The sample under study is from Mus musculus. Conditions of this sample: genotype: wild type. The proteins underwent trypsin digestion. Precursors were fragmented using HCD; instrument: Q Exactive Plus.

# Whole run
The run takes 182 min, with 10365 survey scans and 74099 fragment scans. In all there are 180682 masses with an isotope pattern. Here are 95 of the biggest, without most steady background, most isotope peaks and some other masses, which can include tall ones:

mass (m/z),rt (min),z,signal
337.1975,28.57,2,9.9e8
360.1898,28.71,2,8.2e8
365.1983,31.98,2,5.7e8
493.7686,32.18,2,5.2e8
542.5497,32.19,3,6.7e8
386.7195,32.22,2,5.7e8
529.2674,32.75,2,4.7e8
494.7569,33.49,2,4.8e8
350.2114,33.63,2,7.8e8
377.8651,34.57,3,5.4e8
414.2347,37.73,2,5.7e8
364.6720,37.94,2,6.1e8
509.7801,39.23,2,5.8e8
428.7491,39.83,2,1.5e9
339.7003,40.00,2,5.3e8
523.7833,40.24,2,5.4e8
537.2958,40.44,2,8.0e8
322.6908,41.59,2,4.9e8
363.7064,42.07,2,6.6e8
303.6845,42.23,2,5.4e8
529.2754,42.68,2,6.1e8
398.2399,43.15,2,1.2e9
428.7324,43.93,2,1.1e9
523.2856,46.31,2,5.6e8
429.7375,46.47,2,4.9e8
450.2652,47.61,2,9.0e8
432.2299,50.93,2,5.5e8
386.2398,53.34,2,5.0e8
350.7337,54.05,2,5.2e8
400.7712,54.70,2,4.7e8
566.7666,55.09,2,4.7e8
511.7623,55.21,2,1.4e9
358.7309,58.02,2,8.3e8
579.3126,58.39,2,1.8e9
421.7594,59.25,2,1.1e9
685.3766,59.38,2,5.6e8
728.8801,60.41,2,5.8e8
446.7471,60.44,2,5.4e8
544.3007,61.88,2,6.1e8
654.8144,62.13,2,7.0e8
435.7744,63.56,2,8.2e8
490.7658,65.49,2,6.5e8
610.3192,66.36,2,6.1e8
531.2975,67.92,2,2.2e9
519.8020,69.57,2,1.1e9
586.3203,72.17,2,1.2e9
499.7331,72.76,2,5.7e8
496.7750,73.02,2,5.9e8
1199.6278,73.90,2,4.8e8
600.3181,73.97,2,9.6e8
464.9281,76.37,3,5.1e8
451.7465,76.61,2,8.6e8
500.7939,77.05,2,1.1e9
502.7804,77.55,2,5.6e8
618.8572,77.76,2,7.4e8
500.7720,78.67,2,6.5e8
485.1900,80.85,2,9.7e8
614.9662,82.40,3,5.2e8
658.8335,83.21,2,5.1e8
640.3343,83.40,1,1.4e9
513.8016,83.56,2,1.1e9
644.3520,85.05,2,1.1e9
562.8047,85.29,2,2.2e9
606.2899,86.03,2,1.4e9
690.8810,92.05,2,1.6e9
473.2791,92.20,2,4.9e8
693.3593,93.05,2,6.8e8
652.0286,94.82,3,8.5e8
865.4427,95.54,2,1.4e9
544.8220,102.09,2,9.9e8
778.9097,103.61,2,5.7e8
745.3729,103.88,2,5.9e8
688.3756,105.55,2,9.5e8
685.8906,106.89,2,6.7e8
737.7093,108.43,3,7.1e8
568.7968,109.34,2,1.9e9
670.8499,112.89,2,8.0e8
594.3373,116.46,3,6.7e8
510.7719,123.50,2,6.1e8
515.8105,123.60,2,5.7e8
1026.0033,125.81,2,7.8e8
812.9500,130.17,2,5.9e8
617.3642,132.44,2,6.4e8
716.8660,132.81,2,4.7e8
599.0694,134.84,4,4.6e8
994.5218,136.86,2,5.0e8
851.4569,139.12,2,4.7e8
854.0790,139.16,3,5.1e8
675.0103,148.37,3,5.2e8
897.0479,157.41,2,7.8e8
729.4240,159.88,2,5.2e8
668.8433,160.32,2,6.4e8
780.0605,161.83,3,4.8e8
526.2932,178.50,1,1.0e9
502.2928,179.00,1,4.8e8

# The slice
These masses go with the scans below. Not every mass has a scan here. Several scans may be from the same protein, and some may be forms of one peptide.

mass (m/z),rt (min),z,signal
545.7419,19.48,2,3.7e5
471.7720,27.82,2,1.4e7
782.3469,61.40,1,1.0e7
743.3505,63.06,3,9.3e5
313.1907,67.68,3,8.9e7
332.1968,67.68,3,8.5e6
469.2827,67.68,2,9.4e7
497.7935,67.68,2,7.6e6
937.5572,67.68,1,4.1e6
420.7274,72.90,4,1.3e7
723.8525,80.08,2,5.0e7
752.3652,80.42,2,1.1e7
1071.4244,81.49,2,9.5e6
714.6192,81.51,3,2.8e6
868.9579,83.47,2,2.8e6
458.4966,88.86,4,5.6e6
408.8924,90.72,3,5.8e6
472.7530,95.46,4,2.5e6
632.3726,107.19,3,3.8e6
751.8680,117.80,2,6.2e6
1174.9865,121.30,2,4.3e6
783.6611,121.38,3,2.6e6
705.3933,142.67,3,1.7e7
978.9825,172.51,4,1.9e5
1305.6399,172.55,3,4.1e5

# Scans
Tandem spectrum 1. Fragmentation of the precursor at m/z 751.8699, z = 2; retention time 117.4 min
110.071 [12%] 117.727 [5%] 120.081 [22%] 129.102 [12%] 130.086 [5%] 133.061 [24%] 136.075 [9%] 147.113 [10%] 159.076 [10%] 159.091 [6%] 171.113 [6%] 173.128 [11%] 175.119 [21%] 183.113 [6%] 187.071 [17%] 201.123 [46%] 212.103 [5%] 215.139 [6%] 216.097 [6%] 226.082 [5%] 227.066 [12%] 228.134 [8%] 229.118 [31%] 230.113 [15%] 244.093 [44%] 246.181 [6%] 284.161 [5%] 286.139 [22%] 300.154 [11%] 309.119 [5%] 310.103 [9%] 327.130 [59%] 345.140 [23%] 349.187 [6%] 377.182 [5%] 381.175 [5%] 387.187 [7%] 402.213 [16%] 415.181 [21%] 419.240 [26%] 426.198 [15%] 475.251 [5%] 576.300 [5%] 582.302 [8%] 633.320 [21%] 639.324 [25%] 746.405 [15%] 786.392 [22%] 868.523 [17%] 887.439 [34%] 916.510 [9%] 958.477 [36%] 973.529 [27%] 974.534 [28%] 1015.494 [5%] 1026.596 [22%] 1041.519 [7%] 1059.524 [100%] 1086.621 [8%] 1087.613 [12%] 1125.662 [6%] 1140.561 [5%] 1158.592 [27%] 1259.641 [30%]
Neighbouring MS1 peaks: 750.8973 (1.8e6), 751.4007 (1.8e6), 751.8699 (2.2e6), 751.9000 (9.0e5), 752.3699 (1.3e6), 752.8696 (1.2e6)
Peak annotations:
175.12: y1+
419.24: y3+
582.30: y4+
639.32: y5+
786.39: y6+
887.44: y7+
958.48: y8+
1059.52: y9+
1158.59: y10+
1259.64: y11+
244.09: b2+
345.14: b3+
402.21: y3-NH3+
1041.52: y9-H2O+
226.08: b2-H2O+
227.07: b2-NH3+
327.13: b3-H2O+
426.20: b4-H2O+
216.10: a2+
173.13: TV-CO internal
183.11: TV-H2O internal
201.12: TV internal
212.10: QT-H2O internal
230.11: QT internal
377.18: ATFG internal
120.08: imm(F)
136.08: imm(Y)
Ranking:
1) N[Deamidated]QTVTATFGYPFR [0.85]
2) NQ[Deamidated]TVTATFGYPFR [0.10]
The peaks do not settle the modification site.
From: Synaptophysin-like protein 1 (Sypl1, O09117)

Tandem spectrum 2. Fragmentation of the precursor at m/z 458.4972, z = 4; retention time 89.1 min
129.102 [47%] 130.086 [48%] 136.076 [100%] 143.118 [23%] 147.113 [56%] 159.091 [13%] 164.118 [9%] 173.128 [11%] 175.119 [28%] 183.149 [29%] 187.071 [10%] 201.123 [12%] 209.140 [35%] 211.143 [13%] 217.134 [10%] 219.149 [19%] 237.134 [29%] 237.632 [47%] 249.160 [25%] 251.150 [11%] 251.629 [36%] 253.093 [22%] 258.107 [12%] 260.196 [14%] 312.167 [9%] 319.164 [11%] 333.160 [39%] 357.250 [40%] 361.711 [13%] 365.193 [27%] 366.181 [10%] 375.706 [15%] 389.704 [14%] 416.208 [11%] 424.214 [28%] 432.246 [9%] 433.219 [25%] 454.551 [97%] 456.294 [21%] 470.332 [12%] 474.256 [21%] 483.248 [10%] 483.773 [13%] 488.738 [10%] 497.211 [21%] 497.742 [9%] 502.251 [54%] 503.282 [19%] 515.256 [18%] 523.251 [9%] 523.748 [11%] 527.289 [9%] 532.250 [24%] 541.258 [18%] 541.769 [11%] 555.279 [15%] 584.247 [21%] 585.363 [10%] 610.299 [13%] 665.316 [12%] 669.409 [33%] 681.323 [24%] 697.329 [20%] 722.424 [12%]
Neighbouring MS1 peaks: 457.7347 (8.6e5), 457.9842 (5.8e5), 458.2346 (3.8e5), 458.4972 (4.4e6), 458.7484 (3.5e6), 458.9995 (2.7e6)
Peak annotations:
147.11: y1+
260.20: y2+
357.25: y3+
470.33: y4+
585.36: y5+
722.42: y6+
361.71: y6++
483.77: y8++
527.29: y9++
237.13: b2+
365.19: b4+
502.25: b5+
251.63: b5++
665.32: b6+
333.16: b6++
389.70: b7++
433.22: b8++
555.28: b10++
416.21: b11+++
681.32: b12++
454.55: b12+++
129.10: y1-H2O+
130.09: y1-NH3+
424.21: b8-H2O++
209.14: a2+
474.26: a5+
173.13: IS-CO internal
183.15: IP-CO internal
201.12: IS internal
211.14: IP internal
253.09: HD internal
497.21: PFHD internal
610.30: PFHDI internal
136.08: imm(Y)
Ranking:
1) HVAGHYISPFHDIPLK [0.99]
From: Inorganic pyrophosphatase 2, mitochondrial (Ppa2, Q91VM9)

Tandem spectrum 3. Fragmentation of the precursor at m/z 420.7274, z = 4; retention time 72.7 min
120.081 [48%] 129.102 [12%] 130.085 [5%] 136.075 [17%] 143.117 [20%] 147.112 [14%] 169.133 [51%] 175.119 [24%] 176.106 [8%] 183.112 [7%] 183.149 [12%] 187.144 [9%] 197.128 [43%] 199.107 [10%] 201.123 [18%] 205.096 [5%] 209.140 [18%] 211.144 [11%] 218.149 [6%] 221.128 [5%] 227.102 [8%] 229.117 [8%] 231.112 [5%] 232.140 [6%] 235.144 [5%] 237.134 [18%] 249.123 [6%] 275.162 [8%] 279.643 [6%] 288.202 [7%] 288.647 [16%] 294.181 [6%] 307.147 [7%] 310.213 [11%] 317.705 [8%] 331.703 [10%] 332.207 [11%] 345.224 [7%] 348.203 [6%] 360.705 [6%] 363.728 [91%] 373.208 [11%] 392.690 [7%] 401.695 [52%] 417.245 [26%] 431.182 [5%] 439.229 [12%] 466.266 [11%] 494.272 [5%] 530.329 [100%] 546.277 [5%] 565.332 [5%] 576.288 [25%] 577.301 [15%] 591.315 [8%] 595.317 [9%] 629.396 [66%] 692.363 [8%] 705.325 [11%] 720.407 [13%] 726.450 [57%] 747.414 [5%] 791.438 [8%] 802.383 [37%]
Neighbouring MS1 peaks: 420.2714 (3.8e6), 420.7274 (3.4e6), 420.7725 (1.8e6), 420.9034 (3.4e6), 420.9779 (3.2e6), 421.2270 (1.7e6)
Peak annotations:
175.12: y1+
439.23: y3+
576.29: y4+
288.65: y4++
705.33: y5+
802.38: y6+
401.70: y6++
237.13: b2+
494.27: b5+
595.32: b6+
279.64: y4-H2O++
392.69: y6-H2O++
332.21: b3-H2O+
747.41: b8-H2O+
209.14: a2+
136.08: imm(Y)
Ranking:
1) HVLSGTLGIPEHTYR [0.99]
From: Thy-1 membrane glycoprotein (Thy1, P01831)
Probably mixed in: IPVIIER, 2+, precursor 420.27. Ions: b2+ 211.14, b3+ 310.21, y3+ 417.25, y4+ 530.33, y5+ 629.40, y6+ 726.45

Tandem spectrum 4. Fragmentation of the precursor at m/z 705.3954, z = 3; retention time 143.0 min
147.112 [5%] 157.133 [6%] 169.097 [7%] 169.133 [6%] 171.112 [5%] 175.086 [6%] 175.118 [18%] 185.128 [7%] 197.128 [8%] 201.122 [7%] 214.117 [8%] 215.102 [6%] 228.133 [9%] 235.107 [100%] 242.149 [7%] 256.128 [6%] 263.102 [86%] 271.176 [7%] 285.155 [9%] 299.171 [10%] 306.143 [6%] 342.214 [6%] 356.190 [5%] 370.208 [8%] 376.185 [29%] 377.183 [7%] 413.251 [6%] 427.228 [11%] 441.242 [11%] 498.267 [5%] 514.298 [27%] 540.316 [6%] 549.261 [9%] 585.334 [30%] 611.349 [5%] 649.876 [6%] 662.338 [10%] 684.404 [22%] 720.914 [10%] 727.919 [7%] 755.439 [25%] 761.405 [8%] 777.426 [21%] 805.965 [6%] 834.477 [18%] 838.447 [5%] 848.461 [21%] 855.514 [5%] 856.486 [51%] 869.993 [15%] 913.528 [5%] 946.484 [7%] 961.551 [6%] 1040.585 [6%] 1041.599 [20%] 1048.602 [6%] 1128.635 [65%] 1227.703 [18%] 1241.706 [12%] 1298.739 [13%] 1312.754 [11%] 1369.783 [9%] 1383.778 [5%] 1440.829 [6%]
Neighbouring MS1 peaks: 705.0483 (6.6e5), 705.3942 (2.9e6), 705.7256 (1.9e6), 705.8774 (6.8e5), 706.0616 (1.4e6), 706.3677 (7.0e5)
Peak annotations:
175.12: y1+
1312.75: y12+
1369.78: y13+
1440.83: y14+
720.91: y14++
834.48: y16++
869.99: y17++
838.45: b10-H2O+
Ranking:
1) MAAVAARAGGLLWLRAAGAER as its M+3 isotope [0.75]
From: 2-oxoisovalerate dehydrogenase subunit beta, mitochondrial (Bckdhb, Q6P3A8), if the peptide is right

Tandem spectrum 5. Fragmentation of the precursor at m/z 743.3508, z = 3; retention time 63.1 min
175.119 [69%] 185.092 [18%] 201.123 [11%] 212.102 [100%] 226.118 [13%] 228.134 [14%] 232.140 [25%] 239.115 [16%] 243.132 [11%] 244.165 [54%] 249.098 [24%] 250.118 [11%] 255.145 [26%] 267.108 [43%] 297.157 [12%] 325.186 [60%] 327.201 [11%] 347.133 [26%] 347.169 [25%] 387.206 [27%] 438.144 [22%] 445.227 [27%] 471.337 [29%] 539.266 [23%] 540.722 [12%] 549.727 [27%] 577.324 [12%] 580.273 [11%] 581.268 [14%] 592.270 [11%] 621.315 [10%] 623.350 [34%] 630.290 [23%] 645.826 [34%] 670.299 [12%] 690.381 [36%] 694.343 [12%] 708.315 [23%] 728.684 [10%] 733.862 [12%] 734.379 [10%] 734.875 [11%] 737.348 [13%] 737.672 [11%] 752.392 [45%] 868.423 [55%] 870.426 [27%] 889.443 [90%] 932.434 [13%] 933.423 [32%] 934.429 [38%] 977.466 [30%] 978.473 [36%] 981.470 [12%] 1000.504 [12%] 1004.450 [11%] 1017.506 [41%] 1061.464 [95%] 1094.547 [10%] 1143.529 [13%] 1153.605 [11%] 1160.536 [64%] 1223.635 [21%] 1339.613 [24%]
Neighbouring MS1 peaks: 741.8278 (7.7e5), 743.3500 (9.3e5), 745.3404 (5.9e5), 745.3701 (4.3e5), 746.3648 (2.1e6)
Peak annotations:
175.12: y1+
623.35: y5+
752.39: y6+
889.44: y7+
445.23: y7++
1017.51: y8+
981.47: y16++
267.11: b2+
549.73: b9++
670.30: b11++
734.38: y6-H2O+
249.10: b2-H2O+
540.72: b9-H2O++
239.12: a2+
737.35: prec-H2O+++
737.67: prec-NH3+++
Ranking:
1) HENNTK[Carboxymethyl]DNSIQHEFSLTR [0.35]
From: Thy-1 membrane glycoprotein (Thy1, P01831), if the peptide is right

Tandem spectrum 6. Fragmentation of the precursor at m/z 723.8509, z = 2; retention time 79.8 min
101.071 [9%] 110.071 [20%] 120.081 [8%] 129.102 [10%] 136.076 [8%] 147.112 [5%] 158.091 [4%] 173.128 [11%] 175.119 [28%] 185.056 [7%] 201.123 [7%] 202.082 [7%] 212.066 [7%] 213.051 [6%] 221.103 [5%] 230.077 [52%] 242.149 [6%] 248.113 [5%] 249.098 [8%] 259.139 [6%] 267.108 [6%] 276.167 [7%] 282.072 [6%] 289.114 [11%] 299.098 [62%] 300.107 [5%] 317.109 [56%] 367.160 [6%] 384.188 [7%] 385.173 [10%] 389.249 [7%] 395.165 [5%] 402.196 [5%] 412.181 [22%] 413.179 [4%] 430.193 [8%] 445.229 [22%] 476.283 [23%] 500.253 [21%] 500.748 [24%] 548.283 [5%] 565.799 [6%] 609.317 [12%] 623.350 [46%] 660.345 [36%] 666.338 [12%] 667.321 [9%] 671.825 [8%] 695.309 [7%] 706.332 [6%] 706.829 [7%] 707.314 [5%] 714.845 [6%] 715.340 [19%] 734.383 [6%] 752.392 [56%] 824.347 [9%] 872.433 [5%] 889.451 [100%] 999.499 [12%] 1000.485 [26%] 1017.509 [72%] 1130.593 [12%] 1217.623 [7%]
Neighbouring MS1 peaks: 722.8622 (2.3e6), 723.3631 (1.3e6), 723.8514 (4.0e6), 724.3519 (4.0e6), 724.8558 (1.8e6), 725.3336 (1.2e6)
Peak annotations:
175.12: y1+
276.17: y2+
389.25: y3+
476.28: y4+
623.35: y5+
752.39: y6+
889.45: y7+
445.23: y7++
1017.51: y8+
1130.59: y9+
565.80: y9++
1217.62: y10+
609.32: y10++
666.34: y11++
230.08: b2+
317.11: b3+
430.19: b4+
695.31: b6+
824.35: b7+
158.09: y1-NH3+
259.14: y2-NH3+
734.38: y6-H2O+
872.43: y7-NH3+
999.50: y8-H2O+
1000.49: y8-NH3+
500.25: y8-H2O++
500.75: y8-NH3++
212.07: b2-H2O+
213.05: b2-NH3+
299.10: b3-H2O+
412.18: b4-H2O+
202.08: a2+
289.11: a3+
402.20: a4+
714.85: prec-H2O++
715.34: prec-NH3++
173.13: SI-CO internal
201.12: SI internal
242.15: IQ internal
249.10: HE-H2O internal
267.11: HE internal
395.17: QHE internal
101.07: imm(Q)
110.07: imm(H)
120.08: imm(F)
Ranking:
1) DNSIQHEFSLTR [0.99]
From: Thy-1 membrane glycoprotein (Thy1, P01831)

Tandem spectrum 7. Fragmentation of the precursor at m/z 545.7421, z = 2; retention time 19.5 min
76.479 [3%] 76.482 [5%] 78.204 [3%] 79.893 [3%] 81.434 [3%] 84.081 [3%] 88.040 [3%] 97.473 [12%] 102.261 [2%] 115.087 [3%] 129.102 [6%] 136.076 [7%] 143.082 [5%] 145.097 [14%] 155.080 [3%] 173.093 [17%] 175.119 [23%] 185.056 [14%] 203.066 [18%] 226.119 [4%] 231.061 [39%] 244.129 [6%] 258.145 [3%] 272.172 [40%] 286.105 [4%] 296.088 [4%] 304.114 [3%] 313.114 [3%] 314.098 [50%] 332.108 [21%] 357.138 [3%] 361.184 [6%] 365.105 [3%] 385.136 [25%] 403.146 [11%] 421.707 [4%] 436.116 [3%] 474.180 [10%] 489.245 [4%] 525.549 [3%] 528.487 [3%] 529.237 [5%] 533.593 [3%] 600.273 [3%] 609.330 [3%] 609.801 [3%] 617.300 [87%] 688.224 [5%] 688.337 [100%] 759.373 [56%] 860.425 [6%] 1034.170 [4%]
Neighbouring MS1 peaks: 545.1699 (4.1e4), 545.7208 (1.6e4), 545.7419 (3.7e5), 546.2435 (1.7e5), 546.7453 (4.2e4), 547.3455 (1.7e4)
Peak annotations:
175.12: y1+
361.18: y3+
489.25: y4+
617.30: y6+
688.34: y7+
759.37: y8+
860.43: y9+
231.06: b2+
332.11: b3+
403.15: b4+
474.18: b5+
529.24: y5-NH3+
600.27: y6-NH3+
421.71: y9-H2O++
314.10: b3-H2O+
385.14: b4-H2O+
88.04: a1+
203.07: a2+
304.11: a3+
115.09: AA-CO internal
143.08: AA internal
145.10: TA-CO internal
155.08: TA-H2O internal
173.09: TA internal
226.12: TAA-H2O internal
244.13: TAA internal
Ranking:
1) N[Deamidated]DTAAAGQGER [0.99]
From: Integrin alpha-V (Itgav, P43406)

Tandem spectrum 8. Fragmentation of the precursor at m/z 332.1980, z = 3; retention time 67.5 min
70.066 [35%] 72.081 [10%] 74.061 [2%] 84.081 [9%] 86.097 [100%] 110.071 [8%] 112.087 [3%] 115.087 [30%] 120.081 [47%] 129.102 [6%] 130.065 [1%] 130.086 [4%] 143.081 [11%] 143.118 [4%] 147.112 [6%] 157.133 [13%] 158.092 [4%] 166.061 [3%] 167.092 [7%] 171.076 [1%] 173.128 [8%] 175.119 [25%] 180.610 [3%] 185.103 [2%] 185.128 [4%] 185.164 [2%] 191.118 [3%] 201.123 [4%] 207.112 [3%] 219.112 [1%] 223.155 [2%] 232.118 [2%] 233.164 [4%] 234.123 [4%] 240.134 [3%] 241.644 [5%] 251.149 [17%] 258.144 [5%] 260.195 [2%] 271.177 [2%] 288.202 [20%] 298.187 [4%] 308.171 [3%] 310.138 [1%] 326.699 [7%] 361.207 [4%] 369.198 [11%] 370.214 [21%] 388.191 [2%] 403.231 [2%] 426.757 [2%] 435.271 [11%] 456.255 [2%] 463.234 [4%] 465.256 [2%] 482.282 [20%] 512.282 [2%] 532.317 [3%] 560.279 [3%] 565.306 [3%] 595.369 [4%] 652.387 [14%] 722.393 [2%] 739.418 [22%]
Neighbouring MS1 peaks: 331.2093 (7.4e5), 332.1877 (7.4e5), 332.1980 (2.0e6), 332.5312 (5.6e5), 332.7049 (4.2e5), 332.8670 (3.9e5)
Peak annotations:
175.12: y1+
369.20: y2+
185.10: y2++
482.28: y3+
241.64: y3++
595.37: y4+
298.19: y4++
652.39: y5+
326.70: y5++
739.42: y6+
370.21: y6++
426.76: y7++
143.08: b2+
158.09: y1-NH3+
465.26: y3-NH3+
722.39: y6-NH3+
361.21: y6-H2O++
115.09: a2+
157.13: AL-CO internal
173.13: LS-CO internal
185.13: AL internal
201.12: LS internal
240.13: LSG-H2O internal
258.14: LSG internal
308.17: LH[Carbamidomethyl] internal
86.10: imm(L/I)
110.07: imm(H)
112.09: imm(R-NH3)
Ranking:
1) AALSGLLH[Carbamidomethyl]R [0.90]
From: Trifunctional enzyme subunit beta, mitochondrial (Hadhb, Q99JY0)

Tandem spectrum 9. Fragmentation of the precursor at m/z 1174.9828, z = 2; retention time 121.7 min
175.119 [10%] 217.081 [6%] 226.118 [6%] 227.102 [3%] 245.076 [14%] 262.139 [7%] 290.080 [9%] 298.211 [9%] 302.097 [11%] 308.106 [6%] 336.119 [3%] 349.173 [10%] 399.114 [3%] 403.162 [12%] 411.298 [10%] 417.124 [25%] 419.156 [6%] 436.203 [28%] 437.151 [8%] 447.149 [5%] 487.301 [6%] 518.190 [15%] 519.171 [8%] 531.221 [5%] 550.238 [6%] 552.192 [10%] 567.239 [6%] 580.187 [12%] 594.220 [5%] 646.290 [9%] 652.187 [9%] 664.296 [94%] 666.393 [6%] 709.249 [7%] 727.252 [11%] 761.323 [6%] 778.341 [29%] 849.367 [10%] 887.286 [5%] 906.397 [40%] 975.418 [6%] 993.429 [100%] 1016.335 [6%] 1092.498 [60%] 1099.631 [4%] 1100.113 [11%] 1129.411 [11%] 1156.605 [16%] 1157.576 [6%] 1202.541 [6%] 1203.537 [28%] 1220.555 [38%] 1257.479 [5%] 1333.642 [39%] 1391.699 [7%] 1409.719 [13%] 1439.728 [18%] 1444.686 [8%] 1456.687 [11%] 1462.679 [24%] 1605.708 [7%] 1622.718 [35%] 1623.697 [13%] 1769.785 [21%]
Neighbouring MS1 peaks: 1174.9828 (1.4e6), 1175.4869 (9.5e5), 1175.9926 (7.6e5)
Peak annotations:
262.14: y2+
349.17: y3+
436.20: y4+
567.24: y5+
664.30: y6+
778.34: y7+
906.40: y9+
993.43: y10+
1092.50: y11+
1220.56: y12+
1333.64: y13+
1462.68: y14+
1622.72: y15+
1769.79: y16+
245.08: b2+
302.10: b3+
417.12: b4+
580.19: b5+
727.25: b6+
887.29: b7+
1016.34: b8+
1129.41: b9+
1257.48: b10+
646.29: y6-H2O+
975.42: y10-H2O+
1202.54: y12-H2O+
1203.54: y12-NH3+
399.11: b4-H2O+
709.25: b6-H2O+
217.08: a2+
552.19: a5+
290.08: C[Carbamidomethyl]E internal
308.11: FC[Carbamidomethyl] internal
336.12: GDY internal
403.16: C[Carbamidomethyl]EL internal
437.15: FC[Carbamidomethyl]E internal
518.19: PMSSN[Deamidated] internal
531.22: C[Carbamidomethyl]ELQ internal
Ranking:
1) DEGDYFC[Carbamidomethyl]ELQVSGANPMSSN[Deamidated]K [0.99]
From: Thy-1 membrane glycoprotein (Thy1, P01831)

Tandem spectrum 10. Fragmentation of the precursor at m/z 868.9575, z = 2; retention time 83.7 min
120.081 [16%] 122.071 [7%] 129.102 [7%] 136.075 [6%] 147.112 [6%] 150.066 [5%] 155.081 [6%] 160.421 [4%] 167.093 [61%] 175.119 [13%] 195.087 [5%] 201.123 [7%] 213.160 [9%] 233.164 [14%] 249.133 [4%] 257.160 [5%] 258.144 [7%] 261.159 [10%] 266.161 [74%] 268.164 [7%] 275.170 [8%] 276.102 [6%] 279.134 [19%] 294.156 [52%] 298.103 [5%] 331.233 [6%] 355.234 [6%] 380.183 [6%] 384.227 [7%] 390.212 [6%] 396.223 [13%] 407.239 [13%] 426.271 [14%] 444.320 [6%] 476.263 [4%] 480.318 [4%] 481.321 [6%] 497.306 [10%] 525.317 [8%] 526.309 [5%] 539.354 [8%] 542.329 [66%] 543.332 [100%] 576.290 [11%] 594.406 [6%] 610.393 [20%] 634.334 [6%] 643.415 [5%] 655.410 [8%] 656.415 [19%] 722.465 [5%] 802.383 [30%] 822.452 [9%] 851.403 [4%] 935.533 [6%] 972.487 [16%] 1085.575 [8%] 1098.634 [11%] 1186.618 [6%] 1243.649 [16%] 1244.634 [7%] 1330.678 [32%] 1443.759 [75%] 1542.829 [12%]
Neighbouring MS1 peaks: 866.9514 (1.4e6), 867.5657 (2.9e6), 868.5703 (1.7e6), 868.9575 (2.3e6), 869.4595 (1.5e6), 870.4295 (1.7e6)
Peak annotations:
175.12: y1+
576.29: y4+
802.38: y6+
972.49: y8+
1085.58: y9+
1186.62: y10+
1243.65: y11+
1330.68: y12+
1443.76: y13+
1542.83: y14+
294.16: b2+
407.24: b3+
822.45: b8+
935.53: b9+
476.26: b4-H2O+
634.33: b6-H2O+
167.09: a1+
266.16: a2+
201.12: LS internal
213.16: VL internal
258.14: LSG internal
268.16: GIP internal
136.08: imm(Y)
Ranking:
1) H[Carbamidomethyl]VLSGTLGIPEHTYR [0.50]
2) [Carbamidomethyl]-HVLSGTLGIPEHTYR [0.40]
The peaks do not settle the modification site.
From: Thy-1 membrane glycoprotein (Thy1, P01831)

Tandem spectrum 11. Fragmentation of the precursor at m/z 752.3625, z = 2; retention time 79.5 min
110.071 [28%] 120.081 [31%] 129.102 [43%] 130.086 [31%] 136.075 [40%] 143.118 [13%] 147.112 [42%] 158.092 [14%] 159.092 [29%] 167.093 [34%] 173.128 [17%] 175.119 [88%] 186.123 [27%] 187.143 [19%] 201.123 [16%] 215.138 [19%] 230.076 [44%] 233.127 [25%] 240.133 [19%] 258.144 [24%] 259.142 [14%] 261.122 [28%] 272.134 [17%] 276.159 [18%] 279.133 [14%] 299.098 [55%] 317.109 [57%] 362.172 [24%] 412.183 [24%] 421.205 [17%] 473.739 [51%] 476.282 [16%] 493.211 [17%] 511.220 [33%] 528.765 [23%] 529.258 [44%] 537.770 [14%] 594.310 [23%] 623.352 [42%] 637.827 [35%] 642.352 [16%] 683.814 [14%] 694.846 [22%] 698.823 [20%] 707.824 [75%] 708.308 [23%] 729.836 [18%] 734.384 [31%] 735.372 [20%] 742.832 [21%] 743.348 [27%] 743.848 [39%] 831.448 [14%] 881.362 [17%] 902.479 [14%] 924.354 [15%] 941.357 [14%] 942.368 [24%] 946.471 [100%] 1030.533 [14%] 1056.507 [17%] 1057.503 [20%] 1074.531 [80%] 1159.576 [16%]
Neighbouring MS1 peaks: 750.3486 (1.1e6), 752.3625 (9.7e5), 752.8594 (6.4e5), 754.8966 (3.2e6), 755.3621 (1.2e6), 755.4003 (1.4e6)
Relative to scan 6, this peptide measures about 57.02 Da heavier. Recurring here: that scan's b2+, b3+, y1+, y4+ and y5+. Moved by the same mass, divided by the ion's charge: that scan's y7+ to 946.47, y7++ to 473.74, y8+ to 1074.53, y9++ to 594.31, y10++ to 637.83.
Peak annotations:
175.12: y1+
476.28: y4+
623.35: y5+
946.47: y7+
473.74: y7++
1074.53: y8+
537.77: y8++
594.31: y9++
637.83: y10++
694.85: y11++
230.08: b2+
317.11: b3+
158.09: y1-NH3+
259.14: y2-NH3+
734.38: y6-H2O+
735.37: y6-NH3+
1057.50: y8-NH3+
528.77: y8-H2O++
529.26: y8-NH3++
299.10: b3-H2O+
412.18: b4-H2O+
743.35: prec-H2O++
743.85: prec-NH3++
173.13: SI-CO internal
187.14: LT-CO internal
201.12: SI internal
215.14: LT internal
110.07: imm(H)
120.08: imm(F)
Ranking:
1) DNSIQH[Carbamidomethyl]EFSLTR [0.70]
From: Thy-1 membrane glycoprotein (Thy1, P01831), if the peptide is right

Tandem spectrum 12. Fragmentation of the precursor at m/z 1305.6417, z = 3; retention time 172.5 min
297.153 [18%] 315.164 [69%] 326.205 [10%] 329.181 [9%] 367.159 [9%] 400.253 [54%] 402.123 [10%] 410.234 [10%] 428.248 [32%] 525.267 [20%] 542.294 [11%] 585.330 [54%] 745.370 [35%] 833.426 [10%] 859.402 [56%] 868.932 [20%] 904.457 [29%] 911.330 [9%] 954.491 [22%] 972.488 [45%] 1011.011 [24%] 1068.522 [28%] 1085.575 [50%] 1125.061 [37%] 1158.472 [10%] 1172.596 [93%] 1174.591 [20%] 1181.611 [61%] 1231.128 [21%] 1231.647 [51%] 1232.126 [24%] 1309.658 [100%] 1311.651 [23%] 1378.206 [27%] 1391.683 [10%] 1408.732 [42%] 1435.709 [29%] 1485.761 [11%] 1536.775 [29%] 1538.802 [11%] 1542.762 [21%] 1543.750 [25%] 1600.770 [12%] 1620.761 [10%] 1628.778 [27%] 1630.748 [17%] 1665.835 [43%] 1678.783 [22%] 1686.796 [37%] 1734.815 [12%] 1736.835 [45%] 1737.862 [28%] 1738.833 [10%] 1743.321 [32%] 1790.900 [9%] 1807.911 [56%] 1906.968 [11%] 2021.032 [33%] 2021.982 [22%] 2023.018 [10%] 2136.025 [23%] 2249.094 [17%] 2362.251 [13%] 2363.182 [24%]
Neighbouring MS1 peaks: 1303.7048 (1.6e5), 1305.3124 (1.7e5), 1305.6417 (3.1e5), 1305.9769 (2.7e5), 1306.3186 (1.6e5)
Peak annotations:
585.33: y5+
745.37: y6+
859.40: y7+
972.49: y8+
1085.58: y9+
1172.60: y10+
1309.66: y11+
1408.73: y12+
1536.78: y13+
1665.84: y14+
833.43: y14++
1736.84: y15+
868.93: y15++
1807.91: y16+
904.46: y16++
1906.97: y17+
2021.03: y18+
1011.01: y18++
2136.03: y19+
1068.52: y19++
2249.09: y20+
1125.06: y20++
2362.25: y21+
1181.61: y21++
1231.13: y22++
1378.21: y24++
1435.71: y25++
1542.76: y27++
1628.78: y29++
1743.32: y31++
315.16: b4+
428.25: b5+
542.29: b6+
1158.47: b12+
954.49: y8-H2O+
1391.68: y12-NH3+
1790.90: y16-NH3+
1734.82: y31-NH3++
297.15: b4-H2O+
410.23: b5-H2O+
525.27: b6-NH3+
400.25: a5+
402.12: NN[Deamidated]GD internal
Ranking:
1) TGVGINN[Deamidated]GDDVDFFVLLDNVAAEQVHSLLNC[Carbamidomethyl]PALER as its M+2 isotope [0.85]
2) TGVGIN[Deamidated]NGDDVDFFVLLDNVAAEQVHSLLNC[Carbamidomethyl]PALER as its M+2 isotope [0.05]
From: Lysophosphatidic acid phosphatase type 6 (Acp6, Q8BP40)

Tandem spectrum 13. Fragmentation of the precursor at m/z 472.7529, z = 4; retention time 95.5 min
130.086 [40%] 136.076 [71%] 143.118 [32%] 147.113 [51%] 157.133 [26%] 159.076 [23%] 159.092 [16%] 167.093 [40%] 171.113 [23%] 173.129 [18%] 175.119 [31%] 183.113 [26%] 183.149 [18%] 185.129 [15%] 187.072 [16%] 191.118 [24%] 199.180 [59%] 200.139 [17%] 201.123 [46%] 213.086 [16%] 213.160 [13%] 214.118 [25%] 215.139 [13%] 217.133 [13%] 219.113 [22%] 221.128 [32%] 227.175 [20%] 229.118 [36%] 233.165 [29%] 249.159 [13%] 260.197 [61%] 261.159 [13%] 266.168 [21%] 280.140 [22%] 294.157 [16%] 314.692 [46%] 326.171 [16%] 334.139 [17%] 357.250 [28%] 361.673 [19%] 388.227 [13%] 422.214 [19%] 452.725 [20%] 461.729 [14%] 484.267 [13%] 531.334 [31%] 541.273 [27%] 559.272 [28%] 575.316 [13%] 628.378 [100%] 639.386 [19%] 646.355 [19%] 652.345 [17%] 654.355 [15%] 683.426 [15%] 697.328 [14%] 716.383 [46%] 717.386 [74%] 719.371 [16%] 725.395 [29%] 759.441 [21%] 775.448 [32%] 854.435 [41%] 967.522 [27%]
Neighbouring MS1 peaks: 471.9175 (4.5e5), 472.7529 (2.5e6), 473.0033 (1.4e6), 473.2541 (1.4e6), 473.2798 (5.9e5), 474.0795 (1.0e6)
Peak annotations:
147.11: y1+
260.20: y2+
357.25: y3+
294.16: b2+
422.21: b4+
559.27: b5+
280.14: b5++
361.67: b6++
461.73: b8++
130.09: y1-NH3+
575.32: y10-NH3++
452.73: b8-H2O++
167.09: a1+
326.17: DIP internal
136.08: imm(Y)
Ranking:
1) [Carbamidomethyl]-HVAGHYISPFHDIPLK [0.45]
2) H[Carbamidomethyl]VAGHYISPFHDIPLK [0.30]
The peaks do not settle the modification site.
From: Inorganic pyrophosphatase 2, mitochondrial (Ppa2, Q91VM9), if the peptide is right

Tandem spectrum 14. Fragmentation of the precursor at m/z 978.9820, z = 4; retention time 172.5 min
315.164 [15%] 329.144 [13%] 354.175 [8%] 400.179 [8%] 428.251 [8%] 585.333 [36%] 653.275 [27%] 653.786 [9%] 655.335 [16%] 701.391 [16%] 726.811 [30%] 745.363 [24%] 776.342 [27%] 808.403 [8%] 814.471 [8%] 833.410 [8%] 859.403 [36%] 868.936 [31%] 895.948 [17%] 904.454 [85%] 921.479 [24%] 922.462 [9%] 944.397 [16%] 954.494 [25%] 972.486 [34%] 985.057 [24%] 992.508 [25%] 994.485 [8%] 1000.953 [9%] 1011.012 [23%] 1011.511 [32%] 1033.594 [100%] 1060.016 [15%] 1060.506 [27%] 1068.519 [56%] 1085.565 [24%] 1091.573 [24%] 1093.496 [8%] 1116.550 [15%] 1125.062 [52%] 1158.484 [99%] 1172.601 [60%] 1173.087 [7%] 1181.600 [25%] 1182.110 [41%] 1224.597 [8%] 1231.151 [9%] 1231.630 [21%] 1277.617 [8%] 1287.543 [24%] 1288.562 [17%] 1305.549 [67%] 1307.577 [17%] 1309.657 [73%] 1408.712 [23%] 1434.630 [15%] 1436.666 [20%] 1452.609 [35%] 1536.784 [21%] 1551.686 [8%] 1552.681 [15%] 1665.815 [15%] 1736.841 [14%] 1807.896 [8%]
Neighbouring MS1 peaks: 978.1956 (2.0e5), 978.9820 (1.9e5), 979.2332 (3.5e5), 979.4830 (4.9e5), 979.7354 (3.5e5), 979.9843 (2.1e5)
Peak annotations:
585.33: y5+
745.36: y6+
859.40: y7+
972.49: y8+
1085.57: y9+
1172.60: y10+
1309.66: y11+
655.34: y11++
1408.71: y12+
1536.78: y13+
1665.82: y14+
833.41: y14++
1736.84: y15+
868.94: y15++
1807.90: y16+
904.45: y16++
1011.01: y18++
1068.52: y19++
1125.06: y20++
1181.60: y21++
1231.15: y22++
315.16: b4+
428.25: b5+
944.40: b10+
1158.48: b12+
1305.55: b13+
1452.61: b14+
1551.69: b15+
895.95: y16-NH3++
1060.02: y19-NH3++
1116.55: y20-NH3++
1173.09: y21-NH3++
1287.54: b13-H2O+
329.14: DNV internal
400.18: GINN[Deamidated] internal
1011.51: y18++ M+1
1182.11: y21++ M+1
Ranking:
1) TGVGINN[Deamidated]GDDVDFFVLLDNVAAEQVHSLLNC[Carbamidomethyl]PALER [0.80]
2) TGVGIN[Deamidated]NGDDVDFFVLLDNVAAEQVHSLLNC[Carbamidomethyl]PALER [0.15]
The peaks do not settle the modification site.
From: Lysophosphatidic acid phosphatase type 6 (Acp6, Q8BP40)

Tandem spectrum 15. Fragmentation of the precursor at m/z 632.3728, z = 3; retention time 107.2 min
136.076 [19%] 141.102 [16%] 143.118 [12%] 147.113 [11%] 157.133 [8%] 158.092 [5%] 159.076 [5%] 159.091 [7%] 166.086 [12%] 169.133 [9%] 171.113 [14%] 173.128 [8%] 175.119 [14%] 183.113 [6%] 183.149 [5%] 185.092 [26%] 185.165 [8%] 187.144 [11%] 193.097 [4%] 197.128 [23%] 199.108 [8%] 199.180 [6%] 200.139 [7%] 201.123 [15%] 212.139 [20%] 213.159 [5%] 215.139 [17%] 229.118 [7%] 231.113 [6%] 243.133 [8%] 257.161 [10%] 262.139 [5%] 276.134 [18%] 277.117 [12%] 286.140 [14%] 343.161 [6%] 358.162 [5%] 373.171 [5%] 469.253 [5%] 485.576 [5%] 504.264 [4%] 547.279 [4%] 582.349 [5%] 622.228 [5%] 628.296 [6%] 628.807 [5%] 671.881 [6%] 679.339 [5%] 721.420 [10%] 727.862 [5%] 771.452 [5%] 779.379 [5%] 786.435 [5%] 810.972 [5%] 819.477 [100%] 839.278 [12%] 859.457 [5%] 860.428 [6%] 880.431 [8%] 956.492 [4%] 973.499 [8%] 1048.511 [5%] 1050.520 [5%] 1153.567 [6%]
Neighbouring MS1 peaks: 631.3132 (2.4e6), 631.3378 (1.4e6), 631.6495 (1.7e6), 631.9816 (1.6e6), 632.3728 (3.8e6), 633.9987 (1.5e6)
Peak annotations: no ion series assigned
Ranking: unknown

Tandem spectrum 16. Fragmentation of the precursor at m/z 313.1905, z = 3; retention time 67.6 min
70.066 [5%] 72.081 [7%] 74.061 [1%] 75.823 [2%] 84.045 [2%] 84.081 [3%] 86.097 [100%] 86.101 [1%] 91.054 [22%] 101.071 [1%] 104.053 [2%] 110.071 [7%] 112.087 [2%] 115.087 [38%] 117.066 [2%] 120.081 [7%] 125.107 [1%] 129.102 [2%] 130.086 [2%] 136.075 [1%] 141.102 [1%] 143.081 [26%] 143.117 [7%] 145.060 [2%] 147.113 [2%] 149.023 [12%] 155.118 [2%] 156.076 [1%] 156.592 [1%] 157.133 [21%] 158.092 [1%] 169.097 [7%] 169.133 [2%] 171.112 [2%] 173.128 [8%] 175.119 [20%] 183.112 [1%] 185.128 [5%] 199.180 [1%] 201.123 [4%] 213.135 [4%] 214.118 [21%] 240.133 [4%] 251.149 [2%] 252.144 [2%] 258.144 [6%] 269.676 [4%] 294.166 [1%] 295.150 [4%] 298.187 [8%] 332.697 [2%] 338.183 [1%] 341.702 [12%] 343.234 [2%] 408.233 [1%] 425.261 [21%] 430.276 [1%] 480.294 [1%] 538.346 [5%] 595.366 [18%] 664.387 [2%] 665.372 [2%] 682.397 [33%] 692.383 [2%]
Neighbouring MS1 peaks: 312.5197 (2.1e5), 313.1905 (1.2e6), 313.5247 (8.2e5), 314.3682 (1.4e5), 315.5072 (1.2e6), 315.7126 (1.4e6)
Against scan 8, the neutral mass is about 57.02 Da lighter. Shared peaks include that scan's b2+ and y1+. Shifted by that mass, divided by the ion's charge: scan 8's y2++ to 156.59, y3+ to 425.26, y3++ to 213.14, y4+ to 538.35, y4++ to 269.68.
Peak annotations:
175.12: y1+
156.59: y2++
425.26: y3+
213.14: y3++
538.35: y4+
269.68: y4++
595.37: y5+
298.19: y5++
682.40: y6+
341.70: y6++
143.08: b2+
158.09: y1-NH3+
294.17: y2-H2O+
295.15: y2-NH3+
408.23: y3-NH3+
664.39: y6-H2O+
665.37: y6-NH3+
332.70: y6-H2O++
115.09: a2+
117.07: SG-CO internal
143.12: GL-CO internal
145.06: SG internal
157.13: AL-CO internal
171.11: GL internal
173.13: LS-CO internal
183.11: LS-H2O internal
185.13: AL internal
201.12: LS internal
240.13: LSG-H2O internal
251.15: LH internal
258.14: LSG internal
86.10: imm(L/I)
110.07: imm(H)
112.09: imm(R-NH3)
Ranking:
1) AALSGLLHR [0.99]
From: Trifunctional enzyme subunit beta, mitochondrial (Hadhb, Q99JY0)

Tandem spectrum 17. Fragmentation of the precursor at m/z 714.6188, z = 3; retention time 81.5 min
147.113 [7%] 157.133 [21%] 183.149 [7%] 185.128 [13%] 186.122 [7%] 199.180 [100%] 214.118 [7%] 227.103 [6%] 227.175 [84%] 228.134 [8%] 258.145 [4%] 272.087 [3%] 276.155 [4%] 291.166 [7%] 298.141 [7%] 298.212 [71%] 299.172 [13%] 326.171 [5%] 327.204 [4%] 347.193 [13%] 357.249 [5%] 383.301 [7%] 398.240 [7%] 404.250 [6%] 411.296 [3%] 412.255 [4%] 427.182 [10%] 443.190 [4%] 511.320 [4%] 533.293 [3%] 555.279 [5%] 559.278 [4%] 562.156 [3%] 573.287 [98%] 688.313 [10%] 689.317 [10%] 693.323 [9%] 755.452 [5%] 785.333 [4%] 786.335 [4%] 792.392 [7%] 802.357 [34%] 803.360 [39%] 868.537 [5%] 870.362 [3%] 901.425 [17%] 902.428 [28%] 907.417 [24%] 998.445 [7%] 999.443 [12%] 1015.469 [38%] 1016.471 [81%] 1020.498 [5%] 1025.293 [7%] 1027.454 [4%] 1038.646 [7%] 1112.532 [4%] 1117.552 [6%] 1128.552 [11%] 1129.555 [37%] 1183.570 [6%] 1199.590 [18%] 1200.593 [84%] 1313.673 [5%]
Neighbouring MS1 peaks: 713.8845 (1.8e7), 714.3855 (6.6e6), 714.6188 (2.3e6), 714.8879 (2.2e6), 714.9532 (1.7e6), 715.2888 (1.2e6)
Peak annotations:
147.11: y1+
291.17: y3+
404.25: y4+
533.29: y5+
693.32: y6+
792.39: y7+
907.42: y8+
1020.50: y9+
1117.55: y10+
559.28: y10++
1025.29: b9+
258.15: y5-H2O++
Ranking:
1) STDC[Carbamidomethyl]C[Carbamidomethyl]GDNDPIDVC[Carbamidomethyl]EIGSK [0.90]
From: Inorganic pyrophosphatase 2, mitochondrial (Ppa2, Q91VM9)
Probably mixed in: IIAINVNDPEAEK, 2+, precursor 713.39. Ions: b2+ 227.18, y2+ 276.16, b3+ 298.21, y3+ 347.19, b4+ 411.30, y5+ 573.29, y6+ 688.31, y7+ 802.36, y8+ 901.43, y9+ 1015.47, y10+ 1128.55, y11+ 1199.59

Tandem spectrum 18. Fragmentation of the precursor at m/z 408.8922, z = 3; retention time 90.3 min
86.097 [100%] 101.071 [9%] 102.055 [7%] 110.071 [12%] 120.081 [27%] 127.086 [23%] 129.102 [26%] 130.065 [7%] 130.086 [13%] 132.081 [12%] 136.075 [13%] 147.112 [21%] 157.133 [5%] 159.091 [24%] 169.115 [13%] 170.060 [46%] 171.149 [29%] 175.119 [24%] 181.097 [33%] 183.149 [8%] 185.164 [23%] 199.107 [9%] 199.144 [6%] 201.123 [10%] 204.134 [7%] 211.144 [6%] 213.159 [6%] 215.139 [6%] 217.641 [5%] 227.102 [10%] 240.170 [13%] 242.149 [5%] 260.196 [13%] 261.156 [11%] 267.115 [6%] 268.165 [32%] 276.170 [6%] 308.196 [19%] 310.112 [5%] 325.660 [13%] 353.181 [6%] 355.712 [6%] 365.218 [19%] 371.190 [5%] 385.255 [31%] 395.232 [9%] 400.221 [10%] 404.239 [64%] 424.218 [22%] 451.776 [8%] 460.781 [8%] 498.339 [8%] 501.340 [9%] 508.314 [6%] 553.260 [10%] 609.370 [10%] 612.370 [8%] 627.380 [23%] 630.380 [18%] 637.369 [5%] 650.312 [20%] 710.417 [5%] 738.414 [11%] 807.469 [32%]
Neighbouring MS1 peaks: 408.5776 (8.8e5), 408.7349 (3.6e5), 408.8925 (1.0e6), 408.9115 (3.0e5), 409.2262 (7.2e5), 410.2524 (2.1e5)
Peak annotations: no ion series assigned
Ranking: unidentified

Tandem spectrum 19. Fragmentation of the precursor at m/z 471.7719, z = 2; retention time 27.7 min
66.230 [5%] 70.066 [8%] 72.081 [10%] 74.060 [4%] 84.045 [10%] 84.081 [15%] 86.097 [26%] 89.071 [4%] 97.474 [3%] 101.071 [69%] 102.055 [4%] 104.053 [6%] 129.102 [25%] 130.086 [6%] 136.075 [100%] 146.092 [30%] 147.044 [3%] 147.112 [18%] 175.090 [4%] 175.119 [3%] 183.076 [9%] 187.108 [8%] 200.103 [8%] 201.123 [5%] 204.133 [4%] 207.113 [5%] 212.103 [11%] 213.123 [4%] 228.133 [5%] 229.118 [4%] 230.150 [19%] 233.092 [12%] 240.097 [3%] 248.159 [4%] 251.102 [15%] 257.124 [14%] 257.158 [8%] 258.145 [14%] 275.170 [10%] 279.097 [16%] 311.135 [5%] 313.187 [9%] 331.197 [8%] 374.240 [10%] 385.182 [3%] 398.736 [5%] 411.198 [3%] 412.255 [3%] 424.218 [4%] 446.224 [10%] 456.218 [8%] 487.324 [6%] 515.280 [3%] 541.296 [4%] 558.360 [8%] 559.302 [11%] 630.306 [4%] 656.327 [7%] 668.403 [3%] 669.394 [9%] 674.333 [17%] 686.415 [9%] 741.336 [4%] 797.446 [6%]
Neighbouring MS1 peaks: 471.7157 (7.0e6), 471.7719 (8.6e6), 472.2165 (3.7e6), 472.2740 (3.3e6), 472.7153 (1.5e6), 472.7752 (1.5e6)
Peak annotations:
175.12: y1+
487.32: y3+
558.36: y4+
686.42: y5+
257.12: b2+
385.18: b3+
456.22: b4+
669.39: y5-NH3+
797.45: y6-NH3+
240.10: b2-NH3+
101.07: a1+
84.05: imm(Q-NH3)
Ranking:
1) QQQARRR [0.75]
From: Radial spoke head protein 3 homolog A (Rsph3a, Q3UFY4) (or a close relative), if the peptide is right

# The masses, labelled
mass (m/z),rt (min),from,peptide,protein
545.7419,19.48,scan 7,N[Deamidated]DTAAAGQGER,Itgav
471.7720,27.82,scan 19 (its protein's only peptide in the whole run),QQQARRR (uncertain),"Rsph3a (or a close relative), if the peptide is right (rests on one peptide)"
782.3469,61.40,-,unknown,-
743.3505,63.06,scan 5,HENNTK[Carboxymethyl]DNSIQHEFSLTR (only a guess),"Thy1, if the peptide is right"
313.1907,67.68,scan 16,AALSGLLHR,Hadhb
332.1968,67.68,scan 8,AALSGLLH[Carbamidomethyl]R,Hadhb
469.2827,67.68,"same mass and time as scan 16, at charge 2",AALSGLLHR,Hadhb
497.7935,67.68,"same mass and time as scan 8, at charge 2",AALSGLLH[Carbamidomethyl]R,Hadhb
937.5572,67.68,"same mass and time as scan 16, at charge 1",AALSGLLHR,Hadhb
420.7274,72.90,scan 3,HVLSGTLGIPEHTYR,Thy1
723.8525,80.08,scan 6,DNSIQHEFSLTR,Thy1
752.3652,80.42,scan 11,DNSIQH[Carbamidomethyl]EFSLTR (uncertain),"Thy1, if the peptide is right"
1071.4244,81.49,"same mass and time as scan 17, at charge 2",STDC[Carbamidomethyl]C[Carbamidomethyl]GDNDPIDVC[Carbamidomethyl]EIGSK,Ppa2
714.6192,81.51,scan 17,STDC[Carbamidomethyl]C[Carbamidomethyl]GDNDPIDVC[Carbamidomethyl]EIGSK,Ppa2
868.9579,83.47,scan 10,H[Carbamidomethyl]VLSGTLGIPEHTYR (site uncertain),Thy1
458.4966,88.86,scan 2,HVAGHYISPFHDIPLK,Ppa2
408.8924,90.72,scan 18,unknown,-
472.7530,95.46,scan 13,[Carbamidomethyl]-HVAGHYISPFHDIPLK (only a guess),"Ppa2, if the peptide is right"
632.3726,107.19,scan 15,unknown,-
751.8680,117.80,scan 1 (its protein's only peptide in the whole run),N[Deamidated]QTVTATFGYPFR (site uncertain),Sypl1 (rests on one peptide)
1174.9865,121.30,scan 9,DEGDYFC[Carbamidomethyl]ELQVSGANPMSSN[Deamidated]K,Thy1
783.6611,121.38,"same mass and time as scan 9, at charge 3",DEGDYFC[Carbamidomethyl]ELQVSGANPMSSN[Deamidated]K,Thy1
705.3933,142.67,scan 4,MAAVAARAGGLLWLRAAGAER as its M+3 isotope (uncertain),"Bckdhb, if the peptide is right"
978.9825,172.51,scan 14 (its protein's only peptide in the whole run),TGVGINN[Deamidated]GDDVDFFVLLDNVAAEQVHSLLNC[Carbamidomethyl]PALER (site uncertain),Acp6 (rests on one peptide)
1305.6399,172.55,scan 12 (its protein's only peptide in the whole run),TGVGINN[Deamidated]GDDVDFFVLLDNVAAEQVHSLLNC[Carbamidomethyl]PALER as its M+2 isotope,Acp6 (rests on one peptide)

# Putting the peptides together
- Scans 2 and 17: 2 peptides of Inorganic pyrophosphatase 2, mitochondrial (Ppa2, Q91VM9). These scans cover residues 49-64 and 153-171 of its 330 residues. Scan 13 may belong here too.
- Scans 3, 6, 9 and 10: 3 peptides of Thy-1 membrane glycoprotein (Thy1, P01831). These scans cover residues 46-57, 62-76 and 99-119 of its 162 residues. Scans 5 and 11 may belong here too.